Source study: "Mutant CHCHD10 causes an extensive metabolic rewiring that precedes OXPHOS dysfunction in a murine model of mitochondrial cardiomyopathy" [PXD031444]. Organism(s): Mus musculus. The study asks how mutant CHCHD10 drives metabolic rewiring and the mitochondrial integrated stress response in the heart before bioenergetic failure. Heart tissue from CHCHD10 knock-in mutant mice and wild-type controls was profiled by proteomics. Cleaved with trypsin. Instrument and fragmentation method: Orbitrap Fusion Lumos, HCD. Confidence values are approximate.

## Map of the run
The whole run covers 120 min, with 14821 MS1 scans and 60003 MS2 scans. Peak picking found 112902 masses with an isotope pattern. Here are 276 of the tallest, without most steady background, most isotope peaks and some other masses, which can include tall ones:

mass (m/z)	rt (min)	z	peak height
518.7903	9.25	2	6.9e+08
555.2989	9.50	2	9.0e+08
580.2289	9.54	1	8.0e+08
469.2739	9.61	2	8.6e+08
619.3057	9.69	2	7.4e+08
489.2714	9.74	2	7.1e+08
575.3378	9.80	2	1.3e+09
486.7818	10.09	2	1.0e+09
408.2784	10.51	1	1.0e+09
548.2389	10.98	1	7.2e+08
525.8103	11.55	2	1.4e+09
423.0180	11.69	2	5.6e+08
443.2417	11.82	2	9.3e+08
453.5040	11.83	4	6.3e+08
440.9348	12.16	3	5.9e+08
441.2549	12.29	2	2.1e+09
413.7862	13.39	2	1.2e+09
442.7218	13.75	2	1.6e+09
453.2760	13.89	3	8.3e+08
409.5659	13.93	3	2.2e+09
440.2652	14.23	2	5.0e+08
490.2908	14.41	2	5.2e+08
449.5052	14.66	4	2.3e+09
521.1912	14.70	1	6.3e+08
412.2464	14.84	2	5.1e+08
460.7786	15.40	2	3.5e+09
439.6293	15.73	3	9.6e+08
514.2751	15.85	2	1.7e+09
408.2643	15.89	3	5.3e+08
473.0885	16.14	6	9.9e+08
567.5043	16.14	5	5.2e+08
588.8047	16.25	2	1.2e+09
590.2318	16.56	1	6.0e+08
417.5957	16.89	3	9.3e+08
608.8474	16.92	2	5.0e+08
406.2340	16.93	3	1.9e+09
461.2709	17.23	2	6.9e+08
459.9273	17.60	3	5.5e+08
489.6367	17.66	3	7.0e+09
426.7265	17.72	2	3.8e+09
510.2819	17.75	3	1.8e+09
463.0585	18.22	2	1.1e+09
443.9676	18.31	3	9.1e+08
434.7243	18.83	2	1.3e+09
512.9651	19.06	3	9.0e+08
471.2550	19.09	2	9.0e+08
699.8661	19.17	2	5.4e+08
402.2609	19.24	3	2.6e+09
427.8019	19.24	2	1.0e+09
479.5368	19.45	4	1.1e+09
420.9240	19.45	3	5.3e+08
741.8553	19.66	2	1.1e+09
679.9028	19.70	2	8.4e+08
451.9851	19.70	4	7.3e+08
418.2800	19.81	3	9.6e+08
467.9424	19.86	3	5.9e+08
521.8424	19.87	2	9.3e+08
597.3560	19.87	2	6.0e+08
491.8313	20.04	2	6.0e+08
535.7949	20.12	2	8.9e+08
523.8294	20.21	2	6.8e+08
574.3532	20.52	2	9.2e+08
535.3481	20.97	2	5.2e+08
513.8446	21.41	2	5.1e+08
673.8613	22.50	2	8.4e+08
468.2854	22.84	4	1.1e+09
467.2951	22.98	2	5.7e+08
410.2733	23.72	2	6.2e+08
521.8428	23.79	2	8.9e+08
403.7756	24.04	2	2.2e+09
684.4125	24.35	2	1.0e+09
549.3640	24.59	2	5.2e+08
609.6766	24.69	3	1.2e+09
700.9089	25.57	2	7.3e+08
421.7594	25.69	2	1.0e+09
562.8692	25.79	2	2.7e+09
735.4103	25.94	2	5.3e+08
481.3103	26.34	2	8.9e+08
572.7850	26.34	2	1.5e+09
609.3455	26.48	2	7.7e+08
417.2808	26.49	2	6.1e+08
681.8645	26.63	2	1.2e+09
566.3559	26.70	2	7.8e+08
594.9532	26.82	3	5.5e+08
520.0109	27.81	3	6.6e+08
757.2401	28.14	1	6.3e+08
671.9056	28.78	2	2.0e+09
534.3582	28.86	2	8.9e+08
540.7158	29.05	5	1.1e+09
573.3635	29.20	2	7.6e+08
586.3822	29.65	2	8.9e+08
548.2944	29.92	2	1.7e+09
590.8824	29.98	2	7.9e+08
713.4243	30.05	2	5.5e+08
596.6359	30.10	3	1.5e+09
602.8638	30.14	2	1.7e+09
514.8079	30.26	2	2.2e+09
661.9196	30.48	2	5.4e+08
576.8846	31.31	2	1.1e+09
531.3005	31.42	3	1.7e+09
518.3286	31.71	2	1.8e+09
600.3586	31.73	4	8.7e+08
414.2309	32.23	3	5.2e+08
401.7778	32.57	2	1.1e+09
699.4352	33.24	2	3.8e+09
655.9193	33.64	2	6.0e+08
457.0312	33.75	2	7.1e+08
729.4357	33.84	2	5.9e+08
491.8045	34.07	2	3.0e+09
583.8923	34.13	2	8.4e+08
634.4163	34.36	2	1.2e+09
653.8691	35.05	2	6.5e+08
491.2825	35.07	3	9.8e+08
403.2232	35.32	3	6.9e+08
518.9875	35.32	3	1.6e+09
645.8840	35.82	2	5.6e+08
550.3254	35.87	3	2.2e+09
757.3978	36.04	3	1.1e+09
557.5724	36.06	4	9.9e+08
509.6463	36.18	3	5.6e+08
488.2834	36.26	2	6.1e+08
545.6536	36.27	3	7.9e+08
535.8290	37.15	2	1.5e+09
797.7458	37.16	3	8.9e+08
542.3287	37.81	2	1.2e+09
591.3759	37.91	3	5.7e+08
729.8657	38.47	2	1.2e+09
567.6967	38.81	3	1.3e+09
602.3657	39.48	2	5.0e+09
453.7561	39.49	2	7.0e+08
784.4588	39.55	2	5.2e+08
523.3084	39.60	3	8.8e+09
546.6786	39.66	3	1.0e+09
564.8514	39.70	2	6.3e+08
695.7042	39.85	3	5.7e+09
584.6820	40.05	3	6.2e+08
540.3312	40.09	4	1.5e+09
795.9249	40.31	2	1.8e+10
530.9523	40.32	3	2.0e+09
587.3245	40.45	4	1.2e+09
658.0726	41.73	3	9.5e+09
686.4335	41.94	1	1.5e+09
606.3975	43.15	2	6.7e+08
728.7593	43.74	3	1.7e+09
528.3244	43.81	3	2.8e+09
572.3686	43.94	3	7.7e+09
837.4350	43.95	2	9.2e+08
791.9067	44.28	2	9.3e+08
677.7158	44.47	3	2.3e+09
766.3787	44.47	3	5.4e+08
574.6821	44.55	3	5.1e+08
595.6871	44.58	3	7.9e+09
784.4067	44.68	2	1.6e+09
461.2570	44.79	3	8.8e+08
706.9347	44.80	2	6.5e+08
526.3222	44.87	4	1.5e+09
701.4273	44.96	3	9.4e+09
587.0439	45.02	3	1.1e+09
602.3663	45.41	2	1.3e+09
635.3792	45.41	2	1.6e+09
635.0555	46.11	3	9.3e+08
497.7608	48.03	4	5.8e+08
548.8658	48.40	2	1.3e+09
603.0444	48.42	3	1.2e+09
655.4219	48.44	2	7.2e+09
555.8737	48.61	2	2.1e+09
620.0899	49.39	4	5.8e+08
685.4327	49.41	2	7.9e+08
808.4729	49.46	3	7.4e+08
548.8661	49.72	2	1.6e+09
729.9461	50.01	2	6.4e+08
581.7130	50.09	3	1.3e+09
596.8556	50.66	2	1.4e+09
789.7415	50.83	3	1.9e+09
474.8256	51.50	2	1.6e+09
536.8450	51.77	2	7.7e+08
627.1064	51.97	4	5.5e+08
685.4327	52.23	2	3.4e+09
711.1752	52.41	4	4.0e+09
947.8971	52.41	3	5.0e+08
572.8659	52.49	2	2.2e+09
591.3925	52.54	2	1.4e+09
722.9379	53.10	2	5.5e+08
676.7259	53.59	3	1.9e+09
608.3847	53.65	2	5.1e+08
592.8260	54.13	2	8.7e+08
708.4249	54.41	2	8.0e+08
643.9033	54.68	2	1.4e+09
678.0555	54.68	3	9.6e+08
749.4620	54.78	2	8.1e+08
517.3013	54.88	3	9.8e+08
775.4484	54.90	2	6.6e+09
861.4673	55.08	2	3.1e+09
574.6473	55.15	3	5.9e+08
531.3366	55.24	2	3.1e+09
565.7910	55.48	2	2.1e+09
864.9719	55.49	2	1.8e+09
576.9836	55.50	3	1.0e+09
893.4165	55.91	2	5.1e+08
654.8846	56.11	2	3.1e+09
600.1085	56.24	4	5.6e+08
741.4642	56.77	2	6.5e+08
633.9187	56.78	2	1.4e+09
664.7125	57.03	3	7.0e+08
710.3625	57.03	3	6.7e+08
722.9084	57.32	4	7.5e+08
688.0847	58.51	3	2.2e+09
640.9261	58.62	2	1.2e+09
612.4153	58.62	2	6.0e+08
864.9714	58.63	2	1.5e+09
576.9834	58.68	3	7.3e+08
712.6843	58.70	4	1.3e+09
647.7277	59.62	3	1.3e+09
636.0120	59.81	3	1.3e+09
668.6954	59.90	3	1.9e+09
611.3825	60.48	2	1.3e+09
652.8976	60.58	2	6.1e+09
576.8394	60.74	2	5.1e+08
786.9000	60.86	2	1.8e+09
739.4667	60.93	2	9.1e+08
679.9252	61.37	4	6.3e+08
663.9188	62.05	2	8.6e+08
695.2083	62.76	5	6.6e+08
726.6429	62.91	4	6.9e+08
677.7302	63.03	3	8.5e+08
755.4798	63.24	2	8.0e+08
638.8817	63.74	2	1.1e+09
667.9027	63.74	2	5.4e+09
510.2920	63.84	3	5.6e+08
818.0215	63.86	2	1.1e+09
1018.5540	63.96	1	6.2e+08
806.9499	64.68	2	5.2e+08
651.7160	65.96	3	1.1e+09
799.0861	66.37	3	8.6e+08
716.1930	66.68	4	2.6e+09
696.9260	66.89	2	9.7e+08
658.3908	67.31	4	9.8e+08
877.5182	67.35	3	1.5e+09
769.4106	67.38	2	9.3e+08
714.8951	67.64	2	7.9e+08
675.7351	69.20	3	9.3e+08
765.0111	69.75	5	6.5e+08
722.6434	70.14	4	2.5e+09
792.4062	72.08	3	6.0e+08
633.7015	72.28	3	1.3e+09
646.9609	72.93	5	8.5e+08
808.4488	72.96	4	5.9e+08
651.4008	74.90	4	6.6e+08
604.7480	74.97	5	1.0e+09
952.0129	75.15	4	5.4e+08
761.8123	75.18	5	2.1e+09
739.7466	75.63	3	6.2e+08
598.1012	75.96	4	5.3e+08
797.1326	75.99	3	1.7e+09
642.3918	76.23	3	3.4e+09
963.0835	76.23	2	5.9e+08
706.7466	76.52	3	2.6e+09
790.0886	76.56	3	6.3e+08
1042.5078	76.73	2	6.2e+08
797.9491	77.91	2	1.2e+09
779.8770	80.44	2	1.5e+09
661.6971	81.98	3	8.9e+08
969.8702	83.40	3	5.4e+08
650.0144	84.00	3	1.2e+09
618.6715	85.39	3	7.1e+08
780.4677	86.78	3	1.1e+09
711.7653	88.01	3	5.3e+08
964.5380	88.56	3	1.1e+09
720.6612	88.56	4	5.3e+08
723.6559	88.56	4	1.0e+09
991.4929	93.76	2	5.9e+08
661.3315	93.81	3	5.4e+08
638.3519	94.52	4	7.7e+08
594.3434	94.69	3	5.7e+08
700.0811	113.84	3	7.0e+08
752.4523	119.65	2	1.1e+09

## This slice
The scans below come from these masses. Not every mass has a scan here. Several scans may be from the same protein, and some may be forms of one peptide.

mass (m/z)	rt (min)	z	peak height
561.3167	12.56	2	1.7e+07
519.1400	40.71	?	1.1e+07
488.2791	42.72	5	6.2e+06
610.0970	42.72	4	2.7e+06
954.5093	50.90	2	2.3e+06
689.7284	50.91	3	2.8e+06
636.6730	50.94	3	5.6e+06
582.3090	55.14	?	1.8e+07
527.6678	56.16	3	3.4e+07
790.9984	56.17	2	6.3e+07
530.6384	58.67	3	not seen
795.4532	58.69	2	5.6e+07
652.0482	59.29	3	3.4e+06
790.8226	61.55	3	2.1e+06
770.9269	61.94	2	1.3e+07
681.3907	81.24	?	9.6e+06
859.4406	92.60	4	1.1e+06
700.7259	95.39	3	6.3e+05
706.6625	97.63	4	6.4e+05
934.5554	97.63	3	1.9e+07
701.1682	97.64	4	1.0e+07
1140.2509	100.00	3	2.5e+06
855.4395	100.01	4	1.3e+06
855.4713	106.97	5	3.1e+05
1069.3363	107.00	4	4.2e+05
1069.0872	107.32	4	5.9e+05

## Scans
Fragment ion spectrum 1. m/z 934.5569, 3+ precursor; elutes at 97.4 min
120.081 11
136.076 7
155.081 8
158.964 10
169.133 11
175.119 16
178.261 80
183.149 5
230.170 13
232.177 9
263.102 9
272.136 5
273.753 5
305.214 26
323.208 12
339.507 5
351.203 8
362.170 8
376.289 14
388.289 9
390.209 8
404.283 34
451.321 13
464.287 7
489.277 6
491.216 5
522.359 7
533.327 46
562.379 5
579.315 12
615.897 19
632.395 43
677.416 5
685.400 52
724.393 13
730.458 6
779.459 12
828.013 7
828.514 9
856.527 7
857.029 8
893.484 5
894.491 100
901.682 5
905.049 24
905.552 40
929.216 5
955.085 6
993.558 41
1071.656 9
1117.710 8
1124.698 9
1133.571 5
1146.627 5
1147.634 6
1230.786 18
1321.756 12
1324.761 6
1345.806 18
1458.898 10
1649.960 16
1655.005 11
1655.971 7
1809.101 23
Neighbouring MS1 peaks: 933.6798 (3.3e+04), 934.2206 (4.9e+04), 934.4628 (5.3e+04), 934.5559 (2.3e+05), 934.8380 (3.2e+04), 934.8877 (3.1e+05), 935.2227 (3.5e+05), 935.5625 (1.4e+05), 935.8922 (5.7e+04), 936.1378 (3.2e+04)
Peptide call: [+304.2071]-VEVFDVPGPVLDLK[+304.2071]PVVTNR (0.99)
Peak labels:
- immonium F, 120.081
- int PG, 155.081
- y1, 175.119
- int FD, 263.102
- y2-NH3, 272.136
- cleaved tag, 305.214
- int VPGP, 351.203
- int VFD, 362.170
- a1, 376.289
- y3, 390.209
- b1, 404.283
- int PGPVL, 464.287
- y4, 489.277
- int EVFD, 491.216
- b2, 533.327
- int PGPVLD, 579.315
- y8++, 615.897
- b3, 632.395
- y6, 685.400
- b4, 779.459
- y12++, 828.013
- y12++ 13C, 828.514
- y13++, 856.527
- y13++ 13C, 857.029
- b5, 894.491
- y14++, 905.049
- y14++ 13C, 905.552
- b6, 993.558
- y7, 1117.710
- b8, 1147.634
- y8, 1230.786
- y9, 1345.806
- y10, 1458.898
- y12, 1655.005
- y14, 1809.101

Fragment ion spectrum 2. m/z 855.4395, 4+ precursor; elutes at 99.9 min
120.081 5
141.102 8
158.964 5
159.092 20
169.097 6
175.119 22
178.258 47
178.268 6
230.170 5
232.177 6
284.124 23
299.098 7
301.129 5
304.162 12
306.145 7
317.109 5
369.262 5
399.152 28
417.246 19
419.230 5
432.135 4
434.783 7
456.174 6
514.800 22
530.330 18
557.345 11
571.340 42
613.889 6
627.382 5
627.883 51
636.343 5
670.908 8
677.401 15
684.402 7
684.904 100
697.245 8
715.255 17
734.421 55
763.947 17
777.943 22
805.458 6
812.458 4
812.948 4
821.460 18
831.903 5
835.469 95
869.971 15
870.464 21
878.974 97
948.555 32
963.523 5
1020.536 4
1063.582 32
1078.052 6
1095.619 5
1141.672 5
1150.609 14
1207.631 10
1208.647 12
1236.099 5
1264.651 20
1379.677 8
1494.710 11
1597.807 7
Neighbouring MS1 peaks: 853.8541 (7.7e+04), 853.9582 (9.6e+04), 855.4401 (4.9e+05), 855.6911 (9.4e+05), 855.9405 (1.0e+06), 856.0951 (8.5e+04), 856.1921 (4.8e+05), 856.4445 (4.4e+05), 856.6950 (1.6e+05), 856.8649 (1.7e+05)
Peptide call: [+304.2071]-K[+304.2071]MC[+57.0215]LLNWSDPADDGGSDITGFIIER (0.99)
Peak labels:
- immonium F, 120.081
- int PA-CO, 141.102
- immonium W, 159.092
- int PA, 169.097
- y1, 175.119
- int DPA, 284.124
- int NW, 301.129
- y2, 304.162
- int TGF, 306.145
- int DGGS, 317.109
- b1++, 369.262
- int DPAD, 399.152
- y3, 417.246
- int ITGF, 419.230
- b2++, 434.783
- int PADDG, 456.174
- b3++, 514.800
- y4, 530.330
- b4++, 571.340
- b5++, 627.883
- y5, 677.401
- b6++, 684.904
- y6, 734.421
- b7++, 777.943
- b8-H2O++, 812.458
- b8-NH3++, 812.948
- b8++, 821.460
- y16++, 831.903
- y7, 835.469
- b9-H2O++, 869.971
- b9-NH3++, 870.464
- b9++, 878.974
- y8, 948.555
- b12++, 1020.536
- y9, 1063.582
- b13++, 1078.052
- b4, 1141.672
- y10, 1150.609
- y11, 1207.631
- b17++, 1236.099
- y12, 1264.651
- y13, 1379.677
- y14, 1494.710

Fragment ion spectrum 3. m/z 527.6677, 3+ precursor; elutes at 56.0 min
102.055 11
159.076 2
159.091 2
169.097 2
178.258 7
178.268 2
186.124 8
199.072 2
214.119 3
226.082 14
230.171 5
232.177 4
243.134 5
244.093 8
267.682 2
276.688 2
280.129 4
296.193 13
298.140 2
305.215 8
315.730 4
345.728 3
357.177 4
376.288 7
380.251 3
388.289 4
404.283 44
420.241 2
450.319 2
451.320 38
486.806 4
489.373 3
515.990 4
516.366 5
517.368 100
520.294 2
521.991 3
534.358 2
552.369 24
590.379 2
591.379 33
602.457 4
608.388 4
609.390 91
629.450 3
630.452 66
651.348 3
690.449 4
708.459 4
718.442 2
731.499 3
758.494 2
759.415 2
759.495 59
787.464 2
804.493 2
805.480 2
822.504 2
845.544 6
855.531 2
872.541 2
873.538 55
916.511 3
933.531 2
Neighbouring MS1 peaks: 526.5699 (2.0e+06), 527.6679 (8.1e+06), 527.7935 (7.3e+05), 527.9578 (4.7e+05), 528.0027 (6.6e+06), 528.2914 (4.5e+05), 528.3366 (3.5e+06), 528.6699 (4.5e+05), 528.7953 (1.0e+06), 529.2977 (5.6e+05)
Peptide call: [+304.2071]-VIIENVGTK[+304.2071] (0.99)
Peak labels:
- immonium E, 102.055
- int GT, 159.076
- int NV-CO, 186.124
- int NV, 214.119
- int EN-H2O, 226.082
- int IE, 243.134
- int EN, 244.093
- y2-H2O++, 267.682
- y2++, 276.688
- y3-H2O++, 296.193
- cleaved tag, 305.215
- y4-H2O++, 345.728
- int IEN, 357.177
- a1, 376.288
- b1, 404.283
- y1, 451.320
- a2, 489.373
- b2, 517.368
- precursor-NH3+++, 521.991
- y2-H2O, 534.358
- y2, 552.369
- y3-H2O, 591.379
- a3, 602.457
- y3, 609.390
- b3, 630.452
- y4-H2O, 690.449
- y4, 708.459
- a4, 731.499
- b4, 759.495
- y5-H2O, 804.493
- y5-NH3, 805.480
- y5, 822.504
- a5, 845.544
- b5-H2O, 855.531
- b5, 873.538
- y6-H2O, 933.531

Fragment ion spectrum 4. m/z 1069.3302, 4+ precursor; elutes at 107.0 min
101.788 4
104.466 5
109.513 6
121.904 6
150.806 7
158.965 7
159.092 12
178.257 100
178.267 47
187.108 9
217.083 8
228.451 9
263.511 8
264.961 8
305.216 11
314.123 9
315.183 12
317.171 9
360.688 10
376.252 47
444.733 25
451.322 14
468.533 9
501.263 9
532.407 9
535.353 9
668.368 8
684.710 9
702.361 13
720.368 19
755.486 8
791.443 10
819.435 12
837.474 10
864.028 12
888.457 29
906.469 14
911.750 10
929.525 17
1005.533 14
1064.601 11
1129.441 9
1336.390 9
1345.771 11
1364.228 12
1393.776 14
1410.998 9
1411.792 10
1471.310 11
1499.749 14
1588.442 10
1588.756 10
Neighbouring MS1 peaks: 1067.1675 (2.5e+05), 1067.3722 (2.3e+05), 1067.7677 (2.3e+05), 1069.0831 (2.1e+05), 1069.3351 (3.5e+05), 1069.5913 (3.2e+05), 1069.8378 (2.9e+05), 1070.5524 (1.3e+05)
Peptide call: [+304.2071]-APC[+57.0215]SVSVLDTPGPPIN[+0.9840]FVFEDIRK[+304.2071]DSVLC[+57.0215]K[+304.2071] (0.85)
Peak labels:
- cleaved tag, 305.216
- b1, 376.252
- y1, 451.322
- b4-H2O, 702.361
- b4, 720.368
- a5, 791.443
- b5, 819.435
- y9++, 864.028
- b6-H2O, 888.457
- b6, 906.469
- y18+++, 929.525
- b7, 1005.533
- y18++, 1393.776

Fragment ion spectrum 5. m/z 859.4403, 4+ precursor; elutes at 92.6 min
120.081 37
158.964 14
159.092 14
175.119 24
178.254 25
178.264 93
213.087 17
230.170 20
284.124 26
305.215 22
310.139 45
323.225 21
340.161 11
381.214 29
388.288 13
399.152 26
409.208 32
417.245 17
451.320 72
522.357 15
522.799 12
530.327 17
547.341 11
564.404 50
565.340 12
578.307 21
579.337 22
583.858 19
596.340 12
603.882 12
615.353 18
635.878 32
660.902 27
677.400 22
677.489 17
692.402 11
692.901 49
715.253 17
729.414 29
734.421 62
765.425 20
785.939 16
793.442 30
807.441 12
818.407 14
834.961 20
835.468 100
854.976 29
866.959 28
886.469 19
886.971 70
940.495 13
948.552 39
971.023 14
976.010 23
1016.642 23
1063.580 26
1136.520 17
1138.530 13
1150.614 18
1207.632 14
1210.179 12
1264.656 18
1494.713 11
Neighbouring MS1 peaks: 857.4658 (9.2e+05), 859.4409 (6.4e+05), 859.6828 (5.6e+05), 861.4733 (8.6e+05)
Compared with scan 2, the neutral mass is about 16.00 Da heavier. The peaks in common include that scan's y6, y7, y8, y9, y10, y11, y12 and y14. Shifted by that mass, divided by the ion's charge: scan 2's b3++ to 522.799, b4++ to 579.337, b5++ to 635.878, b6++ to 692.901, b7++ to 785.939.
Peptide call: [+304.2071]-K[+304.2071]M[+15.9949]C[+57.0215]LLNWSDPADDGGSDITGFIIER (0.99)
Peak labels:
- immonium F, 120.081
- immonium W, 159.092
- y1, 175.119
- int DPA, 284.124
- cleaved tag, 305.215
- int DPAD, 399.152
- y3, 417.245
- b3++, 522.799
- y4, 530.327
- b4++, 579.337
- b5++, 635.878
- y5, 677.400
- b6++, 692.901
- y6, 734.421
- b7++, 785.939
- y7, 835.468
- b9++, 886.971
- y8, 948.552
- b11++, 971.023
- y9, 1063.580
- y10, 1150.614
- y11, 1207.632
- y12, 1264.656
- y14, 1494.713

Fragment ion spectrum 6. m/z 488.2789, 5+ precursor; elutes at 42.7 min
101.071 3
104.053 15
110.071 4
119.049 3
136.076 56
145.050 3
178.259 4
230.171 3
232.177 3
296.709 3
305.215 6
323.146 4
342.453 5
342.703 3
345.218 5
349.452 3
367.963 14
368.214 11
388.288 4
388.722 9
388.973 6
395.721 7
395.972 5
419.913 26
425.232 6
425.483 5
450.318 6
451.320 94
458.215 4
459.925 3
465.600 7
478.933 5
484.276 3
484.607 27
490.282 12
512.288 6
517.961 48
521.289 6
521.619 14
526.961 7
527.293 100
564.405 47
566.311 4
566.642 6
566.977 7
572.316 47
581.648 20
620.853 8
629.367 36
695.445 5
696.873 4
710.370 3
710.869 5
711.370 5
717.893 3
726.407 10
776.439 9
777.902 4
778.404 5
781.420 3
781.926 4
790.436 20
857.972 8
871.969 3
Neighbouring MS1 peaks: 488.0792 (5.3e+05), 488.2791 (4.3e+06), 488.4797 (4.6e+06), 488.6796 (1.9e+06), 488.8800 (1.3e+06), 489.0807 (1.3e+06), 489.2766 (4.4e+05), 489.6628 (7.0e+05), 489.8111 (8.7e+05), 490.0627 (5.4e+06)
Peptide call: [+304.2071]-IRDSLRPDHGQYMIK[+304.2071] (0.99)
Peak labels:
- immonium Q, 101.071
- immonium M, 104.053
- immonium H, 110.071
- immonium Y, 136.076
- cleaved tag, 305.215
- int HGQ, 323.146
- b3++, 345.218
- b8+++, 419.913
- y1, 451.320
- b9+++, 465.600
- b10+++, 484.607
- b11+++, 527.293
- y2, 564.405
- b12+++, 581.648
- b8-NH3++, 620.853
- b8++, 629.367
- y3, 695.445
- y9++, 696.873
- b10-NH3++, 717.893
- b10++, 726.407
- b11-NH3++, 781.926
- b11++, 790.436
- b12++, 871.969

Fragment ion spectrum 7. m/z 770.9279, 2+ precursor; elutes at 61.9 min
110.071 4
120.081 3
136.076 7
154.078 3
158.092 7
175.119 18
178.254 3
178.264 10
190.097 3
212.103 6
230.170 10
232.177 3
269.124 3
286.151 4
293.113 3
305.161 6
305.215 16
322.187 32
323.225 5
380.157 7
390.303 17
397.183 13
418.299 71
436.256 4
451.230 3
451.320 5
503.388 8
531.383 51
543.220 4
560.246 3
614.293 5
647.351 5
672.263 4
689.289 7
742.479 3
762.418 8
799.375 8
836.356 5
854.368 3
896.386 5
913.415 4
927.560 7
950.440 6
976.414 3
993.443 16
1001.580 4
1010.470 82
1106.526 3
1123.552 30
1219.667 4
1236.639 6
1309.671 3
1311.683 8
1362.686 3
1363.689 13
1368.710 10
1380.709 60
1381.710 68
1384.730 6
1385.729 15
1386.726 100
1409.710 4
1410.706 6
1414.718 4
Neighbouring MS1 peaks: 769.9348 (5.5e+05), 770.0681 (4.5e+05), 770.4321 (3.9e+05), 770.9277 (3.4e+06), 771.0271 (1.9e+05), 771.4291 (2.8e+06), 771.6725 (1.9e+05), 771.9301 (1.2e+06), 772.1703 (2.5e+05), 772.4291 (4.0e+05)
Peptide call: [+304.2071]-LIPNGQYEFR (0.99)
Peak labels:
- immonium F, 120.081
- immonium Y, 136.076
- y1-NH3, 158.092
- y1, 175.119
- int PN, 212.103
- int PNG, 269.124
- int YE, 293.113
- y2-NH3, 305.161
- cleaved tag, 305.215
- y2, 322.187
- a1, 390.303
- int PNGQ, 397.183
- b1, 418.299
- y3, 451.230
- a2, 503.388
- b2, 531.383
- int PNGQY, 560.246
- y4, 614.293
- int PNGQYE, 689.289
- b4, 742.479
- precursor-NH3++, 762.418
- y6, 799.375
- y7-NH3, 896.386
- y7, 913.415
- b6, 927.560
- y8-NH3, 993.443
- y8, 1010.470
- y9-NH3, 1106.526
- y9, 1123.552
- b8, 1219.667

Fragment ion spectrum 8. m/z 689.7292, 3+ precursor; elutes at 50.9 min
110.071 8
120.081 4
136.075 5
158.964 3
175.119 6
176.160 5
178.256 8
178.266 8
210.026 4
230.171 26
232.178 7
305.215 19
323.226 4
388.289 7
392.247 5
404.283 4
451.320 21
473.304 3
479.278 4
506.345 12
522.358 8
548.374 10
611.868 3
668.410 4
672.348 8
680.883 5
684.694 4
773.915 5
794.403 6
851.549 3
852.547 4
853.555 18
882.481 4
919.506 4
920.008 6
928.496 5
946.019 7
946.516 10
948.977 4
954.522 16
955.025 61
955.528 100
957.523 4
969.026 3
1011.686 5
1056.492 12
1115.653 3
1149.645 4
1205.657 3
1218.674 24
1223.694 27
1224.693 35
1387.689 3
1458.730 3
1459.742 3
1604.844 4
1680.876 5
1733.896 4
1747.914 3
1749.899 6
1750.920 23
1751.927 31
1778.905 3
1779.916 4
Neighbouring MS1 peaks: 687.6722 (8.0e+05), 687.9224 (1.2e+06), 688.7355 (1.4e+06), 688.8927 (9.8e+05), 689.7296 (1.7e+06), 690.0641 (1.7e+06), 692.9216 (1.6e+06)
Peptide call: [+304.2071]-SSWEFDGK[+304.2071]AK[+304.2071] (0.90)
Peak labels:
- immonium F, 120.081
- cleaved tag, 305.215
- b1, 392.247
- y1, 451.320
- b2, 479.278
- y4++, 506.345
- y2, 522.358
- b4, 794.403
- y4, 1011.686
- b6, 1056.492

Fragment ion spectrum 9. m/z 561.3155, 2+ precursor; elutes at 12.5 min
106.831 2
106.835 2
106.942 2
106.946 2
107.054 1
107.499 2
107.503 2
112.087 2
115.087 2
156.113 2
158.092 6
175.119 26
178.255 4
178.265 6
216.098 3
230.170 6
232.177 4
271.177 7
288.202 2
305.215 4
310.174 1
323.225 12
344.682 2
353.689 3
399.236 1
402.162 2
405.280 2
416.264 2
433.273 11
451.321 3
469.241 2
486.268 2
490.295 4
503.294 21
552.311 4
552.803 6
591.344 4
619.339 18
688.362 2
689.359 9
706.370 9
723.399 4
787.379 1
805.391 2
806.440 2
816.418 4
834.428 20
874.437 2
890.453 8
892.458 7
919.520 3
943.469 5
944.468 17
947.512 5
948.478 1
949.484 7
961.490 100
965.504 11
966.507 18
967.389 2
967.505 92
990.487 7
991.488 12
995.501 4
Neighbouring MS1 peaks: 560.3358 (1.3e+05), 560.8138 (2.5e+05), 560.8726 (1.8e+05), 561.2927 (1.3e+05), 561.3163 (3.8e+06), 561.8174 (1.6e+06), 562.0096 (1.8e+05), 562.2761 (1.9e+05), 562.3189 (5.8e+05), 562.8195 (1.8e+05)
Peptide call: [+304.2071]-QGESQLR (0.99)
Peak labels:
- immonium R-NH3, 112.087
- y1-NH3, 158.092
- y1, 175.119
- y2-NH3, 271.177
- y2, 288.202
- cleaved tag, 305.215
- y3-NH3, 399.236
- int GESQ, 402.162
- a1, 405.280
- y3, 416.264
- b1, 433.273
- y4-NH3, 486.268
- b2, 490.295
- y4, 503.294
- precursor-H2O++, 552.311
- precursor-NH3++, 552.803
- a3, 591.344
- b3, 619.339
- b4-H2O, 688.362
- y6, 689.359
- b4, 706.370
- b5-H2O, 816.418
- b5, 834.428
- a6, 919.520
- b6, 947.512

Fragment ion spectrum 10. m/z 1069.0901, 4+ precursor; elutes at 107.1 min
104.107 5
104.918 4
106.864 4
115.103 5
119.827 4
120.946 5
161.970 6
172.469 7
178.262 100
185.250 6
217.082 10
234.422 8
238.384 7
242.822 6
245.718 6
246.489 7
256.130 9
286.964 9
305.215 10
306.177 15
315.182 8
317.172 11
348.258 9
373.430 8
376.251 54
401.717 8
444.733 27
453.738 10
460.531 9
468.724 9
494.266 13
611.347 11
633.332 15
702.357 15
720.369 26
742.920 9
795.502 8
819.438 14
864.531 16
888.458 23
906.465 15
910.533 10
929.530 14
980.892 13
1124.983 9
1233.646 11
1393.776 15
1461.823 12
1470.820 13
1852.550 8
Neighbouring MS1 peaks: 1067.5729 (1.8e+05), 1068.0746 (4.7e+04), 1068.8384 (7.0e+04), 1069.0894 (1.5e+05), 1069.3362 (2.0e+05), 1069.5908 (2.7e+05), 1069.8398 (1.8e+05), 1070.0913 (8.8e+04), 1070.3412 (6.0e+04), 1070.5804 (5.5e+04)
Against scan 4, the neutral mass is about 0.96 Da lighter. Recurring here: that scan's b1, b4, b5 and b6.
Peptide call: [+304.2071]-APC[+57.0215]SVSVLDTPGPPINFVFEDIRK[+304.2071]DSVLC[+57.0215]K[+304.2071] (0.90)
Peak labels:
- int TPG, 256.130
- cleaved tag, 305.215
- y2++, 306.177
- a1, 348.258
- b1, 376.251
- y2, 611.347
- b3, 633.332
- b4-H2O, 702.357
- b4, 720.369
- b5, 819.438
- b6-H2O, 888.458
- b6, 906.465
- y5, 910.533
- b9, 1233.646

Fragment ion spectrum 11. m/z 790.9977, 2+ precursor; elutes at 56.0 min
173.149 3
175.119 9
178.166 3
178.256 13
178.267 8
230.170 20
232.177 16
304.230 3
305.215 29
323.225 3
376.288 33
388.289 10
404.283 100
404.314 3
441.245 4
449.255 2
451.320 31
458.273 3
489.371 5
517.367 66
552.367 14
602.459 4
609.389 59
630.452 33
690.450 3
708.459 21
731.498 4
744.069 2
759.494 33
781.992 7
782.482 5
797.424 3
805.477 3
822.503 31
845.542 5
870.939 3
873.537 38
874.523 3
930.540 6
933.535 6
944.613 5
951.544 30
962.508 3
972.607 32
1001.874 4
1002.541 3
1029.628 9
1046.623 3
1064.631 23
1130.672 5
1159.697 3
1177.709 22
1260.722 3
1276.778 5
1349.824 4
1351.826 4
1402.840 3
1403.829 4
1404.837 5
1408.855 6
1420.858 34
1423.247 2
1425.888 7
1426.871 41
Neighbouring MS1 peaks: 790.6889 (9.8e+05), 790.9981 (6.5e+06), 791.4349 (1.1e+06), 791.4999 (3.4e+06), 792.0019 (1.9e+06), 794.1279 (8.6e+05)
Same neutral mass as scan 3, at another charge and at about the same time. Recurring here: scan 3's b3, b4, b5, y1, y2, y3, y4 and y5.
Peptide call: [+304.2071]-VIIENVGTK[+304.2071] (0.99)
Peak labels:
- cleaved tag, 305.215
- a1, 376.288
- b1, 404.283
- y1, 451.320
- a2, 489.371
- b2, 517.367
- y2, 552.367
- a3, 602.459
- y3, 609.389
- b3, 630.452
- y4-H2O, 690.450
- y4, 708.459
- a4, 731.498
- b4, 759.494
- precursor-H2O++, 781.992
- precursor-NH3++, 782.482
- y5-NH3, 805.477
- y5, 822.503
- a5, 845.542
- b5, 873.537
- y6-H2O, 933.535
- a6, 944.613
- y6, 951.544
- b6, 972.607
- b7, 1029.628
- y7-H2O, 1046.623
- y7, 1064.631
- b8, 1130.672
- y8-H2O, 1159.697
- y8, 1177.709

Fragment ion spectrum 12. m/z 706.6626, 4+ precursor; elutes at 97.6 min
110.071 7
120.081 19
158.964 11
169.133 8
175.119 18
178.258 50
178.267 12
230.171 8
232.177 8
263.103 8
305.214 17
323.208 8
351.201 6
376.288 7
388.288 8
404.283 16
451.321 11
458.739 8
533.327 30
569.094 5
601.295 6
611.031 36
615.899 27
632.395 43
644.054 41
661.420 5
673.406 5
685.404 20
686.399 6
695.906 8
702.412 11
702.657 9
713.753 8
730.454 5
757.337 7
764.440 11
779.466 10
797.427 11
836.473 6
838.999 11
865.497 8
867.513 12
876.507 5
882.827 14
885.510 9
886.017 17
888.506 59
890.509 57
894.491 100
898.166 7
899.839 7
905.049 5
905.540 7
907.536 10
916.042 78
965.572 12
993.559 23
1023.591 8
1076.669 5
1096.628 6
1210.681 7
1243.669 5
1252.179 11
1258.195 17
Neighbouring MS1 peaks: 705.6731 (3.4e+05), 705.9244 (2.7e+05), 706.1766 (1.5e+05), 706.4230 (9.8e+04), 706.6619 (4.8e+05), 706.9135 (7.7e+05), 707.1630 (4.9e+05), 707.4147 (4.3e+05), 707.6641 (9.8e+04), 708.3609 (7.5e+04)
Against scan 1, this peptide measures about 21.97 Da heavier. Recurring here: scan 1's b2, b3, b4, b5, b6, y1, y6 and y8++. Moved by the same mass, divided by the ion's charge: that scan's y12++ to 838.999, y13++ to 867.513, y14++ to 916.042.
Peptide call: [+304.2071]-VEVFDVPGPVLDLK[+304.2071]PVVTNR with a sodium ion in place of a proton (+21.982 Da); the site is not settled (0.90)
Peak labels:
- immonium F, 120.081
- y1, 175.119
- int FD, 263.103
- cleaved tag, 305.214
- int VPGP, 351.201
- a1, 376.288
- b1, 404.283
- b2, 533.327
- int PGPVLD[+21.9819], 601.295
- y14+++, 611.031
- y8++, 615.899
- b3, 632.395
- y15+++, 644.054
- y6, 685.404
- precursor-NH3++++, 702.412
- precursor-NH3++++ 13C, 702.657
- y18+++, 764.440
- b4, 779.466
- y12++, 838.999
- y13++, 867.513
- b5, 894.491
- y14-NH3++, 907.536
- y14++, 916.042
- y15++, 965.572
- b6, 993.559
- y17++, 1096.628
- y19++, 1210.681

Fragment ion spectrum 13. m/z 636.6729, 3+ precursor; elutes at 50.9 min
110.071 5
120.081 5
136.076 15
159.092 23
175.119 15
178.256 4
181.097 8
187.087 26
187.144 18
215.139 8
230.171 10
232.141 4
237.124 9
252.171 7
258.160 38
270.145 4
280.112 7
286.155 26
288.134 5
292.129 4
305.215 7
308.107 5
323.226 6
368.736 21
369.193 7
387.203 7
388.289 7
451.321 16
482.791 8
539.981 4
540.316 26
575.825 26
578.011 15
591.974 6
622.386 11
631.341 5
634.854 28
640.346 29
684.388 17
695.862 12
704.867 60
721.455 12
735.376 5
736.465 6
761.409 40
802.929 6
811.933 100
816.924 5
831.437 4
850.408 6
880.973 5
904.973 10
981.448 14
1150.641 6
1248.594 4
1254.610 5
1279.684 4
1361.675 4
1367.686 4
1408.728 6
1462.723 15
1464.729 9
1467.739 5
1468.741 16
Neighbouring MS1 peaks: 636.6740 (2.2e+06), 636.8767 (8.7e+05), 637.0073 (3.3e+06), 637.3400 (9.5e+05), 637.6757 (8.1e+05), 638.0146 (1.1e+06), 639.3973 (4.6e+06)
Peptide call: VWTIEEGELDK[+304.2071]ER (0.99)
Peak labels:
- immonium W, 159.092
- y1, 175.119
- int TI-CO, 187.144
- int TI, 215.139
- a2, 258.160
- b2, 286.155
- int WT, 288.134
- cleaved tag, 305.215
- y3++, 368.736
- b3-H2O, 369.193
- b3, 387.203
- y5++, 482.791
- y7++, 575.825
- y8-H2O++, 631.341
- y8++, 640.346
- y9-H2O++, 695.862
- y9++, 704.867
- y3, 736.465
- y10++, 761.409
- b11++, 802.929
- y11++, 811.933
- y12++, 904.973
- y7, 1150.641
- y8, 1279.684
- y9, 1408.728

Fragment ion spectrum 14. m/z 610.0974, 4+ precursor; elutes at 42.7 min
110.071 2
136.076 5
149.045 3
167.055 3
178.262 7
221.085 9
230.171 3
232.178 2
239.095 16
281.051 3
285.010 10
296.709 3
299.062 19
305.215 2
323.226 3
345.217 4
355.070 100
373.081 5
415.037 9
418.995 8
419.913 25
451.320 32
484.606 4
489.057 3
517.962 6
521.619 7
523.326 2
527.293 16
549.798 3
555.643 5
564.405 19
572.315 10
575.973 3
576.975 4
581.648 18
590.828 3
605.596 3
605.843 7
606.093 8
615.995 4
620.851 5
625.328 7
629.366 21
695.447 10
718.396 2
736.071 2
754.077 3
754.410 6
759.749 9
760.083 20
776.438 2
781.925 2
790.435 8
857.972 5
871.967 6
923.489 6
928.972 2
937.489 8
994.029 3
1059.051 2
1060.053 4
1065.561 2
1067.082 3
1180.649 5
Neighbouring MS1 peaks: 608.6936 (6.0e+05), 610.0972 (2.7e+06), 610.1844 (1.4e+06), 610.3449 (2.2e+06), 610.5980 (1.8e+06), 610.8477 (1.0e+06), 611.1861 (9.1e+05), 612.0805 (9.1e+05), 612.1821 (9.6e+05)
Same neutral mass as scan 6, at another charge and at about the same time. Shared peaks include that scan's b10+++, b11++, b11+++, b12++, b12+++, y1, y2 and y3.
Peptide call: [+304.2071]-IRDSLRPDHGQYMIK[+304.2071] (0.99)
Peak labels:
- immonium H, 110.071
- immonium Y, 136.076
- cleaved tag, 305.215
- b3++, 345.217
- b8+++, 419.913
- y1, 451.320
- b10+++, 484.606
- b6++, 523.326
- b11+++, 527.293
- y2, 564.405
- b12+++, 581.648
- y7++, 590.828
- precursor-H2O++++, 605.596
- precursor-NH3++++, 605.843
- precursor-NH3++++ 13C, 606.093
- b8-NH3++, 620.851
- b13+++, 625.328
- b8++, 629.366
- y3, 695.447
- b11-NH3++, 781.925
- b11++, 790.435
- b12++, 871.967
- y13-H2O++, 923.489
- b13-NH3++, 928.972
- b13++, 937.489
- b14++, 994.029
- y7, 1180.649

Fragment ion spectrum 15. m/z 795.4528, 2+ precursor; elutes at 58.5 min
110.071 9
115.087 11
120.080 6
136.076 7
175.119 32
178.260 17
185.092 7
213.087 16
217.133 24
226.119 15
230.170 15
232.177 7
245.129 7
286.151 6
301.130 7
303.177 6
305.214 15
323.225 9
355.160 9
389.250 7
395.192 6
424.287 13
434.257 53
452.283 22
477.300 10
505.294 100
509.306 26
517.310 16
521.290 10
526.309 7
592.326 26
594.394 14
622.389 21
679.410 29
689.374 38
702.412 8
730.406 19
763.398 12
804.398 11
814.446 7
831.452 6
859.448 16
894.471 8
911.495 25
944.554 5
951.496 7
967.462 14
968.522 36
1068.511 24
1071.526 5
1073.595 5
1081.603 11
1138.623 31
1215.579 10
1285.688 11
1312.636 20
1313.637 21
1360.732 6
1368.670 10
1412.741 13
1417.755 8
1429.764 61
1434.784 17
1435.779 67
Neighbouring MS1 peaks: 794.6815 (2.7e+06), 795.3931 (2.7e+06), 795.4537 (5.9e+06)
Peptide call: [+304.2071]-FGIGPPAETIQR (0.99)
Peak labels:
- immonium F, 120.080
- y1, 175.119
- y2-NH3, 286.151
- y2, 303.177
- cleaved tag, 305.214
- int PPAE, 395.192
- a1, 424.287
- b1, 452.283
- b2, 509.306
- y4, 517.310
- a3, 594.394
- b3, 622.389
- b4, 679.410
- y7, 814.446
- y8-NH3, 894.471
- y8, 911.495
- b7, 944.554
- y9-NH3, 951.496
- y9, 968.522
- b8, 1073.595
- y10, 1081.603
- y11, 1138.623

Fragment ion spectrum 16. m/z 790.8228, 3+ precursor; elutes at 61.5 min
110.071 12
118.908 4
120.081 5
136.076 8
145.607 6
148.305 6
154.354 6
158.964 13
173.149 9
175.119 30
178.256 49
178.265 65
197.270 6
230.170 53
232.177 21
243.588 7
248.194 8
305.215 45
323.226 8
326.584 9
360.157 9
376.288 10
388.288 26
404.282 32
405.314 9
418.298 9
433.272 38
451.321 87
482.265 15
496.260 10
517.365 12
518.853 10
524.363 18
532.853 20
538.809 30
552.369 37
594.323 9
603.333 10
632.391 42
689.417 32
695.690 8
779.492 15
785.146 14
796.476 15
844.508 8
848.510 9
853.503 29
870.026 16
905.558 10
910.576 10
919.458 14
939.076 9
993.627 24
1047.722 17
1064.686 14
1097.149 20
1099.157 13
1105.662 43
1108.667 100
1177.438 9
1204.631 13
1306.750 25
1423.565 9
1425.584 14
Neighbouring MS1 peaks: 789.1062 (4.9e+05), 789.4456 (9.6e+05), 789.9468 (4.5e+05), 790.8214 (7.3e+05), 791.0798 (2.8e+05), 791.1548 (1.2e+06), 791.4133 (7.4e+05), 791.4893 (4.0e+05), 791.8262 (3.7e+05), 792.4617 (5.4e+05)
Peptide call: [+304.2071]-VIDK[+304.2071]PTDTLNITK[+304.2071] (0.99)
Peak labels:
- cleaved tag, 305.215
- a1, 376.288
- b1, 404.282
- y1, 451.321
- b2, 517.365
- b4++, 532.853
- y2, 552.369
- b3, 632.391
- b7++, 689.417
- y4, 779.492
- precursor-NH3+++, 785.146
- b9++, 796.476
- b10-H2O++, 844.508
- b10++, 853.503
- y10++, 870.026
- y6, 993.627
- b4, 1064.686
- y7, 1108.667
- y9, 1306.750

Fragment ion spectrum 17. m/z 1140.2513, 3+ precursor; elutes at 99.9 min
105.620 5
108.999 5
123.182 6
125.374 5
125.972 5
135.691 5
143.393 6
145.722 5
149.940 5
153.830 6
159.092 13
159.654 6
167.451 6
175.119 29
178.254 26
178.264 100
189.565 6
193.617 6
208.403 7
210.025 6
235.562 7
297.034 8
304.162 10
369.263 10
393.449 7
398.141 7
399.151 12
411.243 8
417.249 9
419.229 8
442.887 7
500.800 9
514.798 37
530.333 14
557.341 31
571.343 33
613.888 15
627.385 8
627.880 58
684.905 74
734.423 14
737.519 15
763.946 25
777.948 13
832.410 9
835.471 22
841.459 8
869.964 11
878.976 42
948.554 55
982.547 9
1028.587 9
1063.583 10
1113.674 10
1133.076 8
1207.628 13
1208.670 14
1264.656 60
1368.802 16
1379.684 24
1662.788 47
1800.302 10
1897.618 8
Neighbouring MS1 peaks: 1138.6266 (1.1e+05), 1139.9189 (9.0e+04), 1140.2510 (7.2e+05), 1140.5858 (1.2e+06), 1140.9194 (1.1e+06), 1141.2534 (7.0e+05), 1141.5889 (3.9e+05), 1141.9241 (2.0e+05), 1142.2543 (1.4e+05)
The same neutral mass as scan 2, at another charge and at about the same time. Recurring here: that scan's y4, y6, y7, y8, y9, y11, y12 and y13.
Peptide call: [+304.2071]-K[+304.2071]MC[+57.0215]LLNWSDPADDGGSDITGFIIER (0.99)
Peak labels:
- immonium W, 159.092
- y1, 175.119
- y2, 304.162
- b1++, 369.263
- int DPAD, 399.151
- y3, 417.249
- int ITGF, 419.229
- b3++, 514.798
- y4, 530.333
- b4++, 571.343
- b5++, 627.880
- b6++, 684.905
- y6, 734.423
- b1, 737.519
- b7++, 777.948
- y7, 835.471
- b9-H2O++, 869.964
- b9++, 878.976
- y8, 948.554
- b3, 1028.587
- y9, 1063.583
- y11, 1207.628
- y12, 1264.656
- b6, 1368.802
- y13, 1379.684
- y16, 1662.788

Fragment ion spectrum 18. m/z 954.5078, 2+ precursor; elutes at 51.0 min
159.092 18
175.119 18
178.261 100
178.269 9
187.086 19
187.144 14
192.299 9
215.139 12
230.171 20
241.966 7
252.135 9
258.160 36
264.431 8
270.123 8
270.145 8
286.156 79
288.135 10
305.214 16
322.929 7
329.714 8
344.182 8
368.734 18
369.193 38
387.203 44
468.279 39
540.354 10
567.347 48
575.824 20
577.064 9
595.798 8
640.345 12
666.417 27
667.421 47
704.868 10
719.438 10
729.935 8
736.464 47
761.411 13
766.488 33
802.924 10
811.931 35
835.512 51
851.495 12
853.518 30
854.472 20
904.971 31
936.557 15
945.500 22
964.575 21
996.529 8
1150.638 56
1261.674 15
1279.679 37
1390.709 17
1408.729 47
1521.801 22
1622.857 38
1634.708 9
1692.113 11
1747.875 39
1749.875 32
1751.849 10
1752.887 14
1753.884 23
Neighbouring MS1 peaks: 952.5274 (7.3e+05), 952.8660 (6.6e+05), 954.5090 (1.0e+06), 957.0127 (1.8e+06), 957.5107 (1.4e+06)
The same neutral mass as scan 13, at another charge and at about the same time. Shared peaks include scan 13's y7++, y8, y8++, y9, y9++, y10++, y11++ and y12++.
Peptide call: VWTIEEGELDK[+304.2071]ER (0.99)
Peak labels:
- immonium W, 159.092
- y1, 175.119
- int TI-CO, 187.144
- int TI, 215.139
- a2, 258.160
- int WT-H2O, 270.123
- b2, 286.156
- int WT, 288.135
- cleaved tag, 305.214
- int TIE, 344.182
- b3-H2O, 369.193
- b3, 387.203
- y7++, 575.824
- y8++, 640.345
- y9++, 704.868
- y3-NH3, 719.438
- y3, 736.464
- y10++, 761.411
- b11++, 802.924
- y11++, 811.931
- y4, 851.495
- y12++, 904.971
- precursor-H2O++, 945.500
- y5, 964.575
- y7, 1150.638
- y8-H2O, 1261.674
- y8, 1279.679
- y9-H2O, 1390.709
- y9, 1408.729
- y10, 1521.801
- y11, 1622.857

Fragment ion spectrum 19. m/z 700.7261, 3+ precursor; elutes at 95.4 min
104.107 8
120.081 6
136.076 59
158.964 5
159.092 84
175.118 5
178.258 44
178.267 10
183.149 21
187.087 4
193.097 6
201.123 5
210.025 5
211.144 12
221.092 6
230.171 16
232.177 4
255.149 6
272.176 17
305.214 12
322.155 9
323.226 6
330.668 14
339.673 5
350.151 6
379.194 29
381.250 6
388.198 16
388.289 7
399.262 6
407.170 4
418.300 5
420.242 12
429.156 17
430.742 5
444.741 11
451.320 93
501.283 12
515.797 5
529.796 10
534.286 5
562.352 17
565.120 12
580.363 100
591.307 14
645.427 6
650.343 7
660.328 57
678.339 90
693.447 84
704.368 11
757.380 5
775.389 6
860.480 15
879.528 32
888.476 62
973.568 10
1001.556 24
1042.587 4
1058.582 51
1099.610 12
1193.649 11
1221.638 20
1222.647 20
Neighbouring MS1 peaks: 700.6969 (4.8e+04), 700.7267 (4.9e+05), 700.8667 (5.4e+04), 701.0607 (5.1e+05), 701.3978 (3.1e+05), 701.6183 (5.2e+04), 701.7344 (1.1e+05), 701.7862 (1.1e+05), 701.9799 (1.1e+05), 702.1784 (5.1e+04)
Peptide call: [+304.2071]-DNGSPILGYWLEK[+304.2071] (0.99)
Peak labels:
- immonium Y, 136.076
- immonium W, 159.092
- int PI-CO, 183.149
- int GY-CO, 193.097
- int PI, 211.144
- int GY, 221.092
- cleaved tag, 305.214
- int YW-CO, 322.155
- int YW, 350.151
- int PILG, 381.250
- int GYW, 407.170
- b1, 420.242
- y1, 451.320
- b2, 534.286
- y2-H2O, 562.352
- y2, 580.363
- b3, 591.307
- a4, 650.343
- b4-H2O, 660.328
- b4, 678.339
- y3, 693.447
- b5-H2O, 757.380
- b5, 775.389
- a6, 860.480
- y4, 879.528
- b6, 888.476
- a7, 973.568
- b7, 1001.556
- y5, 1042.587
- b8, 1058.582
- y6, 1099.610
- a9, 1193.649
- b9, 1221.638
- b9 13C, 1222.647

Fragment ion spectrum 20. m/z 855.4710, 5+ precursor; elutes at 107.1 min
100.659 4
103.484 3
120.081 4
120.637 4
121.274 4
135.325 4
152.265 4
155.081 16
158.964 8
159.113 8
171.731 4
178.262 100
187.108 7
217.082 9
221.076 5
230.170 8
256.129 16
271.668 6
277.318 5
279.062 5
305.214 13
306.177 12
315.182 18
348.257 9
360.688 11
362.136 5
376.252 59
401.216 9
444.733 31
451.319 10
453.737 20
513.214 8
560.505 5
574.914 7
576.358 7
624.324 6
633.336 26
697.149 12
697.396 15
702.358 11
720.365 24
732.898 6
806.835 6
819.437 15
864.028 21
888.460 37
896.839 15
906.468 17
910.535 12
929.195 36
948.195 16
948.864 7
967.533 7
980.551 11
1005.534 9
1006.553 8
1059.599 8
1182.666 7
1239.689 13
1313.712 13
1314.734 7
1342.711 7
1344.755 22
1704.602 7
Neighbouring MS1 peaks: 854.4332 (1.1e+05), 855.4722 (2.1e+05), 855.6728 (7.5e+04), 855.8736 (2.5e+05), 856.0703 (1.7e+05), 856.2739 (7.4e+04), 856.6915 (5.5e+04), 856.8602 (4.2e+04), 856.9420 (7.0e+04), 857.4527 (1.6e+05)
The same neutral mass as scan 10, at another charge and at about the same time. Recurring here: scan 10's b1, b3, b4, b5, b6, y2++ and y5.
Peptide call: [+304.2071]-APC[+57.0215]SVSVLDTPGPPINFVFEDIRK[+304.2071]DSVLC[+57.0215]K[+304.2071] (0.99)
Peak labels:
- immonium F, 120.081
- int PG, 155.081
- int SV-CO, 159.113
- int SV, 187.108
- int DT, 217.082
- int TPG, 256.129
- cleaved tag, 305.214
- y2++, 306.177
- a1, 348.257
- b1, 376.252
- y1, 451.319
- y9+++, 576.358
- b3, 633.336
- b4-H2O, 702.358
- b4, 720.365
- b5, 819.437
- y9++, 864.028
- b6-H2O, 888.460
- y17+++, 896.839
- b6, 906.468
- y5, 910.535
- y18+++, 929.195
- y19+++, 948.195
- y20+++, 980.551
- b7, 1005.534
- y12++, 1059.599
- y14++, 1182.666
- y15++, 1239.689
- y17++, 1344.755

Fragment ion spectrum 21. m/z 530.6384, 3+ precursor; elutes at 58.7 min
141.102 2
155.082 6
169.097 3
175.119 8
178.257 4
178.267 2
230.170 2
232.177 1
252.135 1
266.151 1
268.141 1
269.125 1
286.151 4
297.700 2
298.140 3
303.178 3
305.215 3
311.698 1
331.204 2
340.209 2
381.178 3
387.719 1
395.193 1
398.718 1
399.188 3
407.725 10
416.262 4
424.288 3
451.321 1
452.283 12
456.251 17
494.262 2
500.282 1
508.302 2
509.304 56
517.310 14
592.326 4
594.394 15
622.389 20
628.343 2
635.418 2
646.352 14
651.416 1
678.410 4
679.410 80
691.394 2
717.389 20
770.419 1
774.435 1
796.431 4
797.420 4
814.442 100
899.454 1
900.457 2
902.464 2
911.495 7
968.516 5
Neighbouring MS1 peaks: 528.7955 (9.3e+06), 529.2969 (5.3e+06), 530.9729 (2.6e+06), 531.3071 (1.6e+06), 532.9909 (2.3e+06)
Same neutral mass as scan 15, in a different charge state and at about the same time. The peaks in common include that scan's b3, b4, y1, y2, y4, y7, y8 and y9.
Peptide call: [+304.2071]-FGIGPPAETIQR (0.99)
Peak labels:
- int PA-CO, 141.102
- int GP, 155.082
- int PA, 169.097
- y1, 175.119
- int GPP, 252.135
- int PPA, 266.151
- y2-NH3, 286.151
- int PAE, 298.140
- y2, 303.178
- cleaved tag, 305.215
- int PPAE, 395.193
- y7-H2O++, 398.718
- int PAET, 399.188
- y7++, 407.725
- y3, 416.262
- a1, 424.288
- b1, 452.283
- y8++, 456.251
- y4-NH3, 500.282
- b2, 509.304
- y4, 517.310
- a3, 594.394
- b3, 622.389
- y5-H2O, 628.343
- y5, 646.352
- a4, 651.416
- b4, 679.410
- y6, 717.389
- y7-H2O, 796.431
- y7-NH3, 797.420
- y7, 814.442
- y8, 911.495
- y9, 968.516

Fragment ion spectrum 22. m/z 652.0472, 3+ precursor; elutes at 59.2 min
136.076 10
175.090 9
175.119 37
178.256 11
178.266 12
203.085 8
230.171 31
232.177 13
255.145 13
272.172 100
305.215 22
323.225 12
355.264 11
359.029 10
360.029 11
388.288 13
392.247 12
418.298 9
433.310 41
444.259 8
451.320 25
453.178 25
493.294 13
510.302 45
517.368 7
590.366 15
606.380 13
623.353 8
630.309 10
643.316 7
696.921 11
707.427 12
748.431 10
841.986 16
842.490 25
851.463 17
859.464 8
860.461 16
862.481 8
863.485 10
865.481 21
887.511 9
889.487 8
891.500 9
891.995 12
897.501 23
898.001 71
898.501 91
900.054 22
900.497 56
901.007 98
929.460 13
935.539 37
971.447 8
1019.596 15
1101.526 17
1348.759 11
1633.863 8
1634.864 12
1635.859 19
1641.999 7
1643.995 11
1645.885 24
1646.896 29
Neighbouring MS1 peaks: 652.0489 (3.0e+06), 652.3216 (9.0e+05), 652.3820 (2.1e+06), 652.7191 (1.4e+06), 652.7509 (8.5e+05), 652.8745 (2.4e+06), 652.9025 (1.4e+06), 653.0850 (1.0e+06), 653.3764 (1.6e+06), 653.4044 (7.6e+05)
Peptide call: [+304.2071]-STITLDWK[+304.2071]EPR (0.99)
Peak labels:
- y1, 175.119
- y2-NH3, 255.145
- y2, 272.172
- cleaved tag, 305.215
- b1, 392.247
- b2, 493.294
- y5++, 510.302
- b3, 606.380
- b4, 707.427
- int WK[+304.2071]E, 748.431
- b9++, 841.986
- b9++ 13C, 842.490
- b6, 935.539
- y5, 1019.596
- y8, 1348.759

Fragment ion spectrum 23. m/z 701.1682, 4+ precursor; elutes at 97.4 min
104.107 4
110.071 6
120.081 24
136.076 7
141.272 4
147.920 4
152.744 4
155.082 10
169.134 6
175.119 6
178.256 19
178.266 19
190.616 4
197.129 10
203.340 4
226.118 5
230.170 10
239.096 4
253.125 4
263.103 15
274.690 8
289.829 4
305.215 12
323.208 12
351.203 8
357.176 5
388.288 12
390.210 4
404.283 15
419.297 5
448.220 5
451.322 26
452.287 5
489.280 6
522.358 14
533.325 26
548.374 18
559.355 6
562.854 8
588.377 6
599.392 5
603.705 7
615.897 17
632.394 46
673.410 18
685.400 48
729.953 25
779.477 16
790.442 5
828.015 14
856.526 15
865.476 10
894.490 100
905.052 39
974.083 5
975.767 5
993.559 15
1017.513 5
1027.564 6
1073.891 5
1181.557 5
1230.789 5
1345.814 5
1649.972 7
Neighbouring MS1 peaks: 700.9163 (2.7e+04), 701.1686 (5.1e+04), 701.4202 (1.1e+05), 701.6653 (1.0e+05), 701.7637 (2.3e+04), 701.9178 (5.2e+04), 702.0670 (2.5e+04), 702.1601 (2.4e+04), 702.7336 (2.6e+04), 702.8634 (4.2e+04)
The same neutral mass as scan 1, at another charge and at about the same time. Shared peaks include that scan's y4, y6, y8, y8++, y9, y12++, y13++ and y14++.
Peptide call: [+304.2071]-VEVFDVPGPVLDLK[+304.2071]PVVTNR (0.99)
Peak labels:
- immonium F, 120.081
- int PG, 155.082
- int VP-CO, 169.134
- y1, 175.119
- int VP, 197.129
- int FD, 263.103
- cleaved tag, 305.215
- int VPGP, 351.203
- y3, 390.210
- b1, 404.283
- y4, 489.280
- b2, 533.325
- y7++, 559.355
- y14+++, 603.705
- y8++, 615.897
- b3, 632.394
- y9++, 673.410
- y6, 685.400
- y10++, 729.953
- y12++, 828.015
- y13++, 856.526
- b5, 894.490
- y14++, 905.052
- b6, 993.559
- y8, 1230.789
- y9, 1345.814

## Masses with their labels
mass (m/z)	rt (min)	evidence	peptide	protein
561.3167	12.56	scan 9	[+304.2071]-QGESQLR	Ttn
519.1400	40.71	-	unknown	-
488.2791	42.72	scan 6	[+304.2071]-IRDSLRPDHGQYMIK[+304.2071]	Ttn
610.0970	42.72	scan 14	[+304.2071]-IRDSLRPDHGQYMIK[+304.2071]	Ttn
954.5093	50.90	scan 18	VWTIEEGELDK[+304.2071]ER	Ttn
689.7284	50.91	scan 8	[+304.2071]-SSWEFDGK[+304.2071]AK[+304.2071]	Ttn
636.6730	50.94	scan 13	VWTIEEGELDK[+304.2071]ER	Ttn
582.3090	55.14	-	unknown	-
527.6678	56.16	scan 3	[+304.2071]-VIIENVGTK[+304.2071]	Ttn
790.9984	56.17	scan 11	[+304.2071]-VIIENVGTK[+304.2071]	Ttn
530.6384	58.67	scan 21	[+304.2071]-FGIGPPAETIQR	Ttn
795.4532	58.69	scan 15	[+304.2071]-FGIGPPAETIQR	Ttn
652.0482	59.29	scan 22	[+304.2071]-STITLDWK[+304.2071]EPR	Ttn
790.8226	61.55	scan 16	[+304.2071]-VIDK[+304.2071]PTDTLNITK[+304.2071]	Ttn
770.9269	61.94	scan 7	[+304.2071]-LIPNGQYEFR	Ttn
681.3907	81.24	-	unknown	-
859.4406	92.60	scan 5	[+304.2071]-K[+304.2071]M[+15.9949]C[+57.0215]LLNWSDPADDGGSDITGFIIER	Ttn
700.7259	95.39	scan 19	[+304.2071]-DNGSPILGYWLEK[+304.2071]	Ttn
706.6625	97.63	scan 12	[+304.2071]-VEVFDVPGPVLDLK[+304.2071]PVVTNR, carrying a sodium ion in place of a proton (+21.982 Da) at an undetermined site	Ttn
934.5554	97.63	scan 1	[+304.2071]-VEVFDVPGPVLDLK[+304.2071]PVVTNR	Ttn
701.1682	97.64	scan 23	[+304.2071]-VEVFDVPGPVLDLK[+304.2071]PVVTNR	Ttn
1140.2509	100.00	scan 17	[+304.2071]-K[+304.2071]MC[+57.0215]LLNWSDPADDGGSDITGFIIER	Ttn
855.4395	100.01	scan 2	[+304.2071]-K[+304.2071]MC[+57.0215]LLNWSDPADDGGSDITGFIIER	Ttn
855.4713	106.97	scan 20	[+304.2071]-APC[+57.0215]SVSVLDTPGPPINFVFEDIRK[+304.2071]DSVLC[+57.0215]K[+304.2071]	Ttn
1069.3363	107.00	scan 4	[+304.2071]-APC[+57.0215]SVSVLDTPGPPIN[+0.9840]FVFEDIRK[+304.2071]DSVLC[+57.0215]K[+304.2071]	Ttn
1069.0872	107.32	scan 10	[+304.2071]-APC[+57.0215]SVSVLDTPGPPINFVFEDIRK[+304.2071]DSVLC[+57.0215]K[+304.2071]	Ttn

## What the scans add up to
- Scans 1, 2, 3, 4, 5, 6, 7, 8, 9, 10, 11, 12, 13, 14, 15, 16, 17, 18, 19, 20, 21, 22 and 23: 13 peptides of Titin (Ttn, A2ASS6). These scans cover residues 16550-16571, 16581-16610, 16717-16729, 16926-16947, 16980-17024, 17098-17108, 17227-17239, 17352-17361, 17631-17640 and 17780-17791 of its 35213 residues.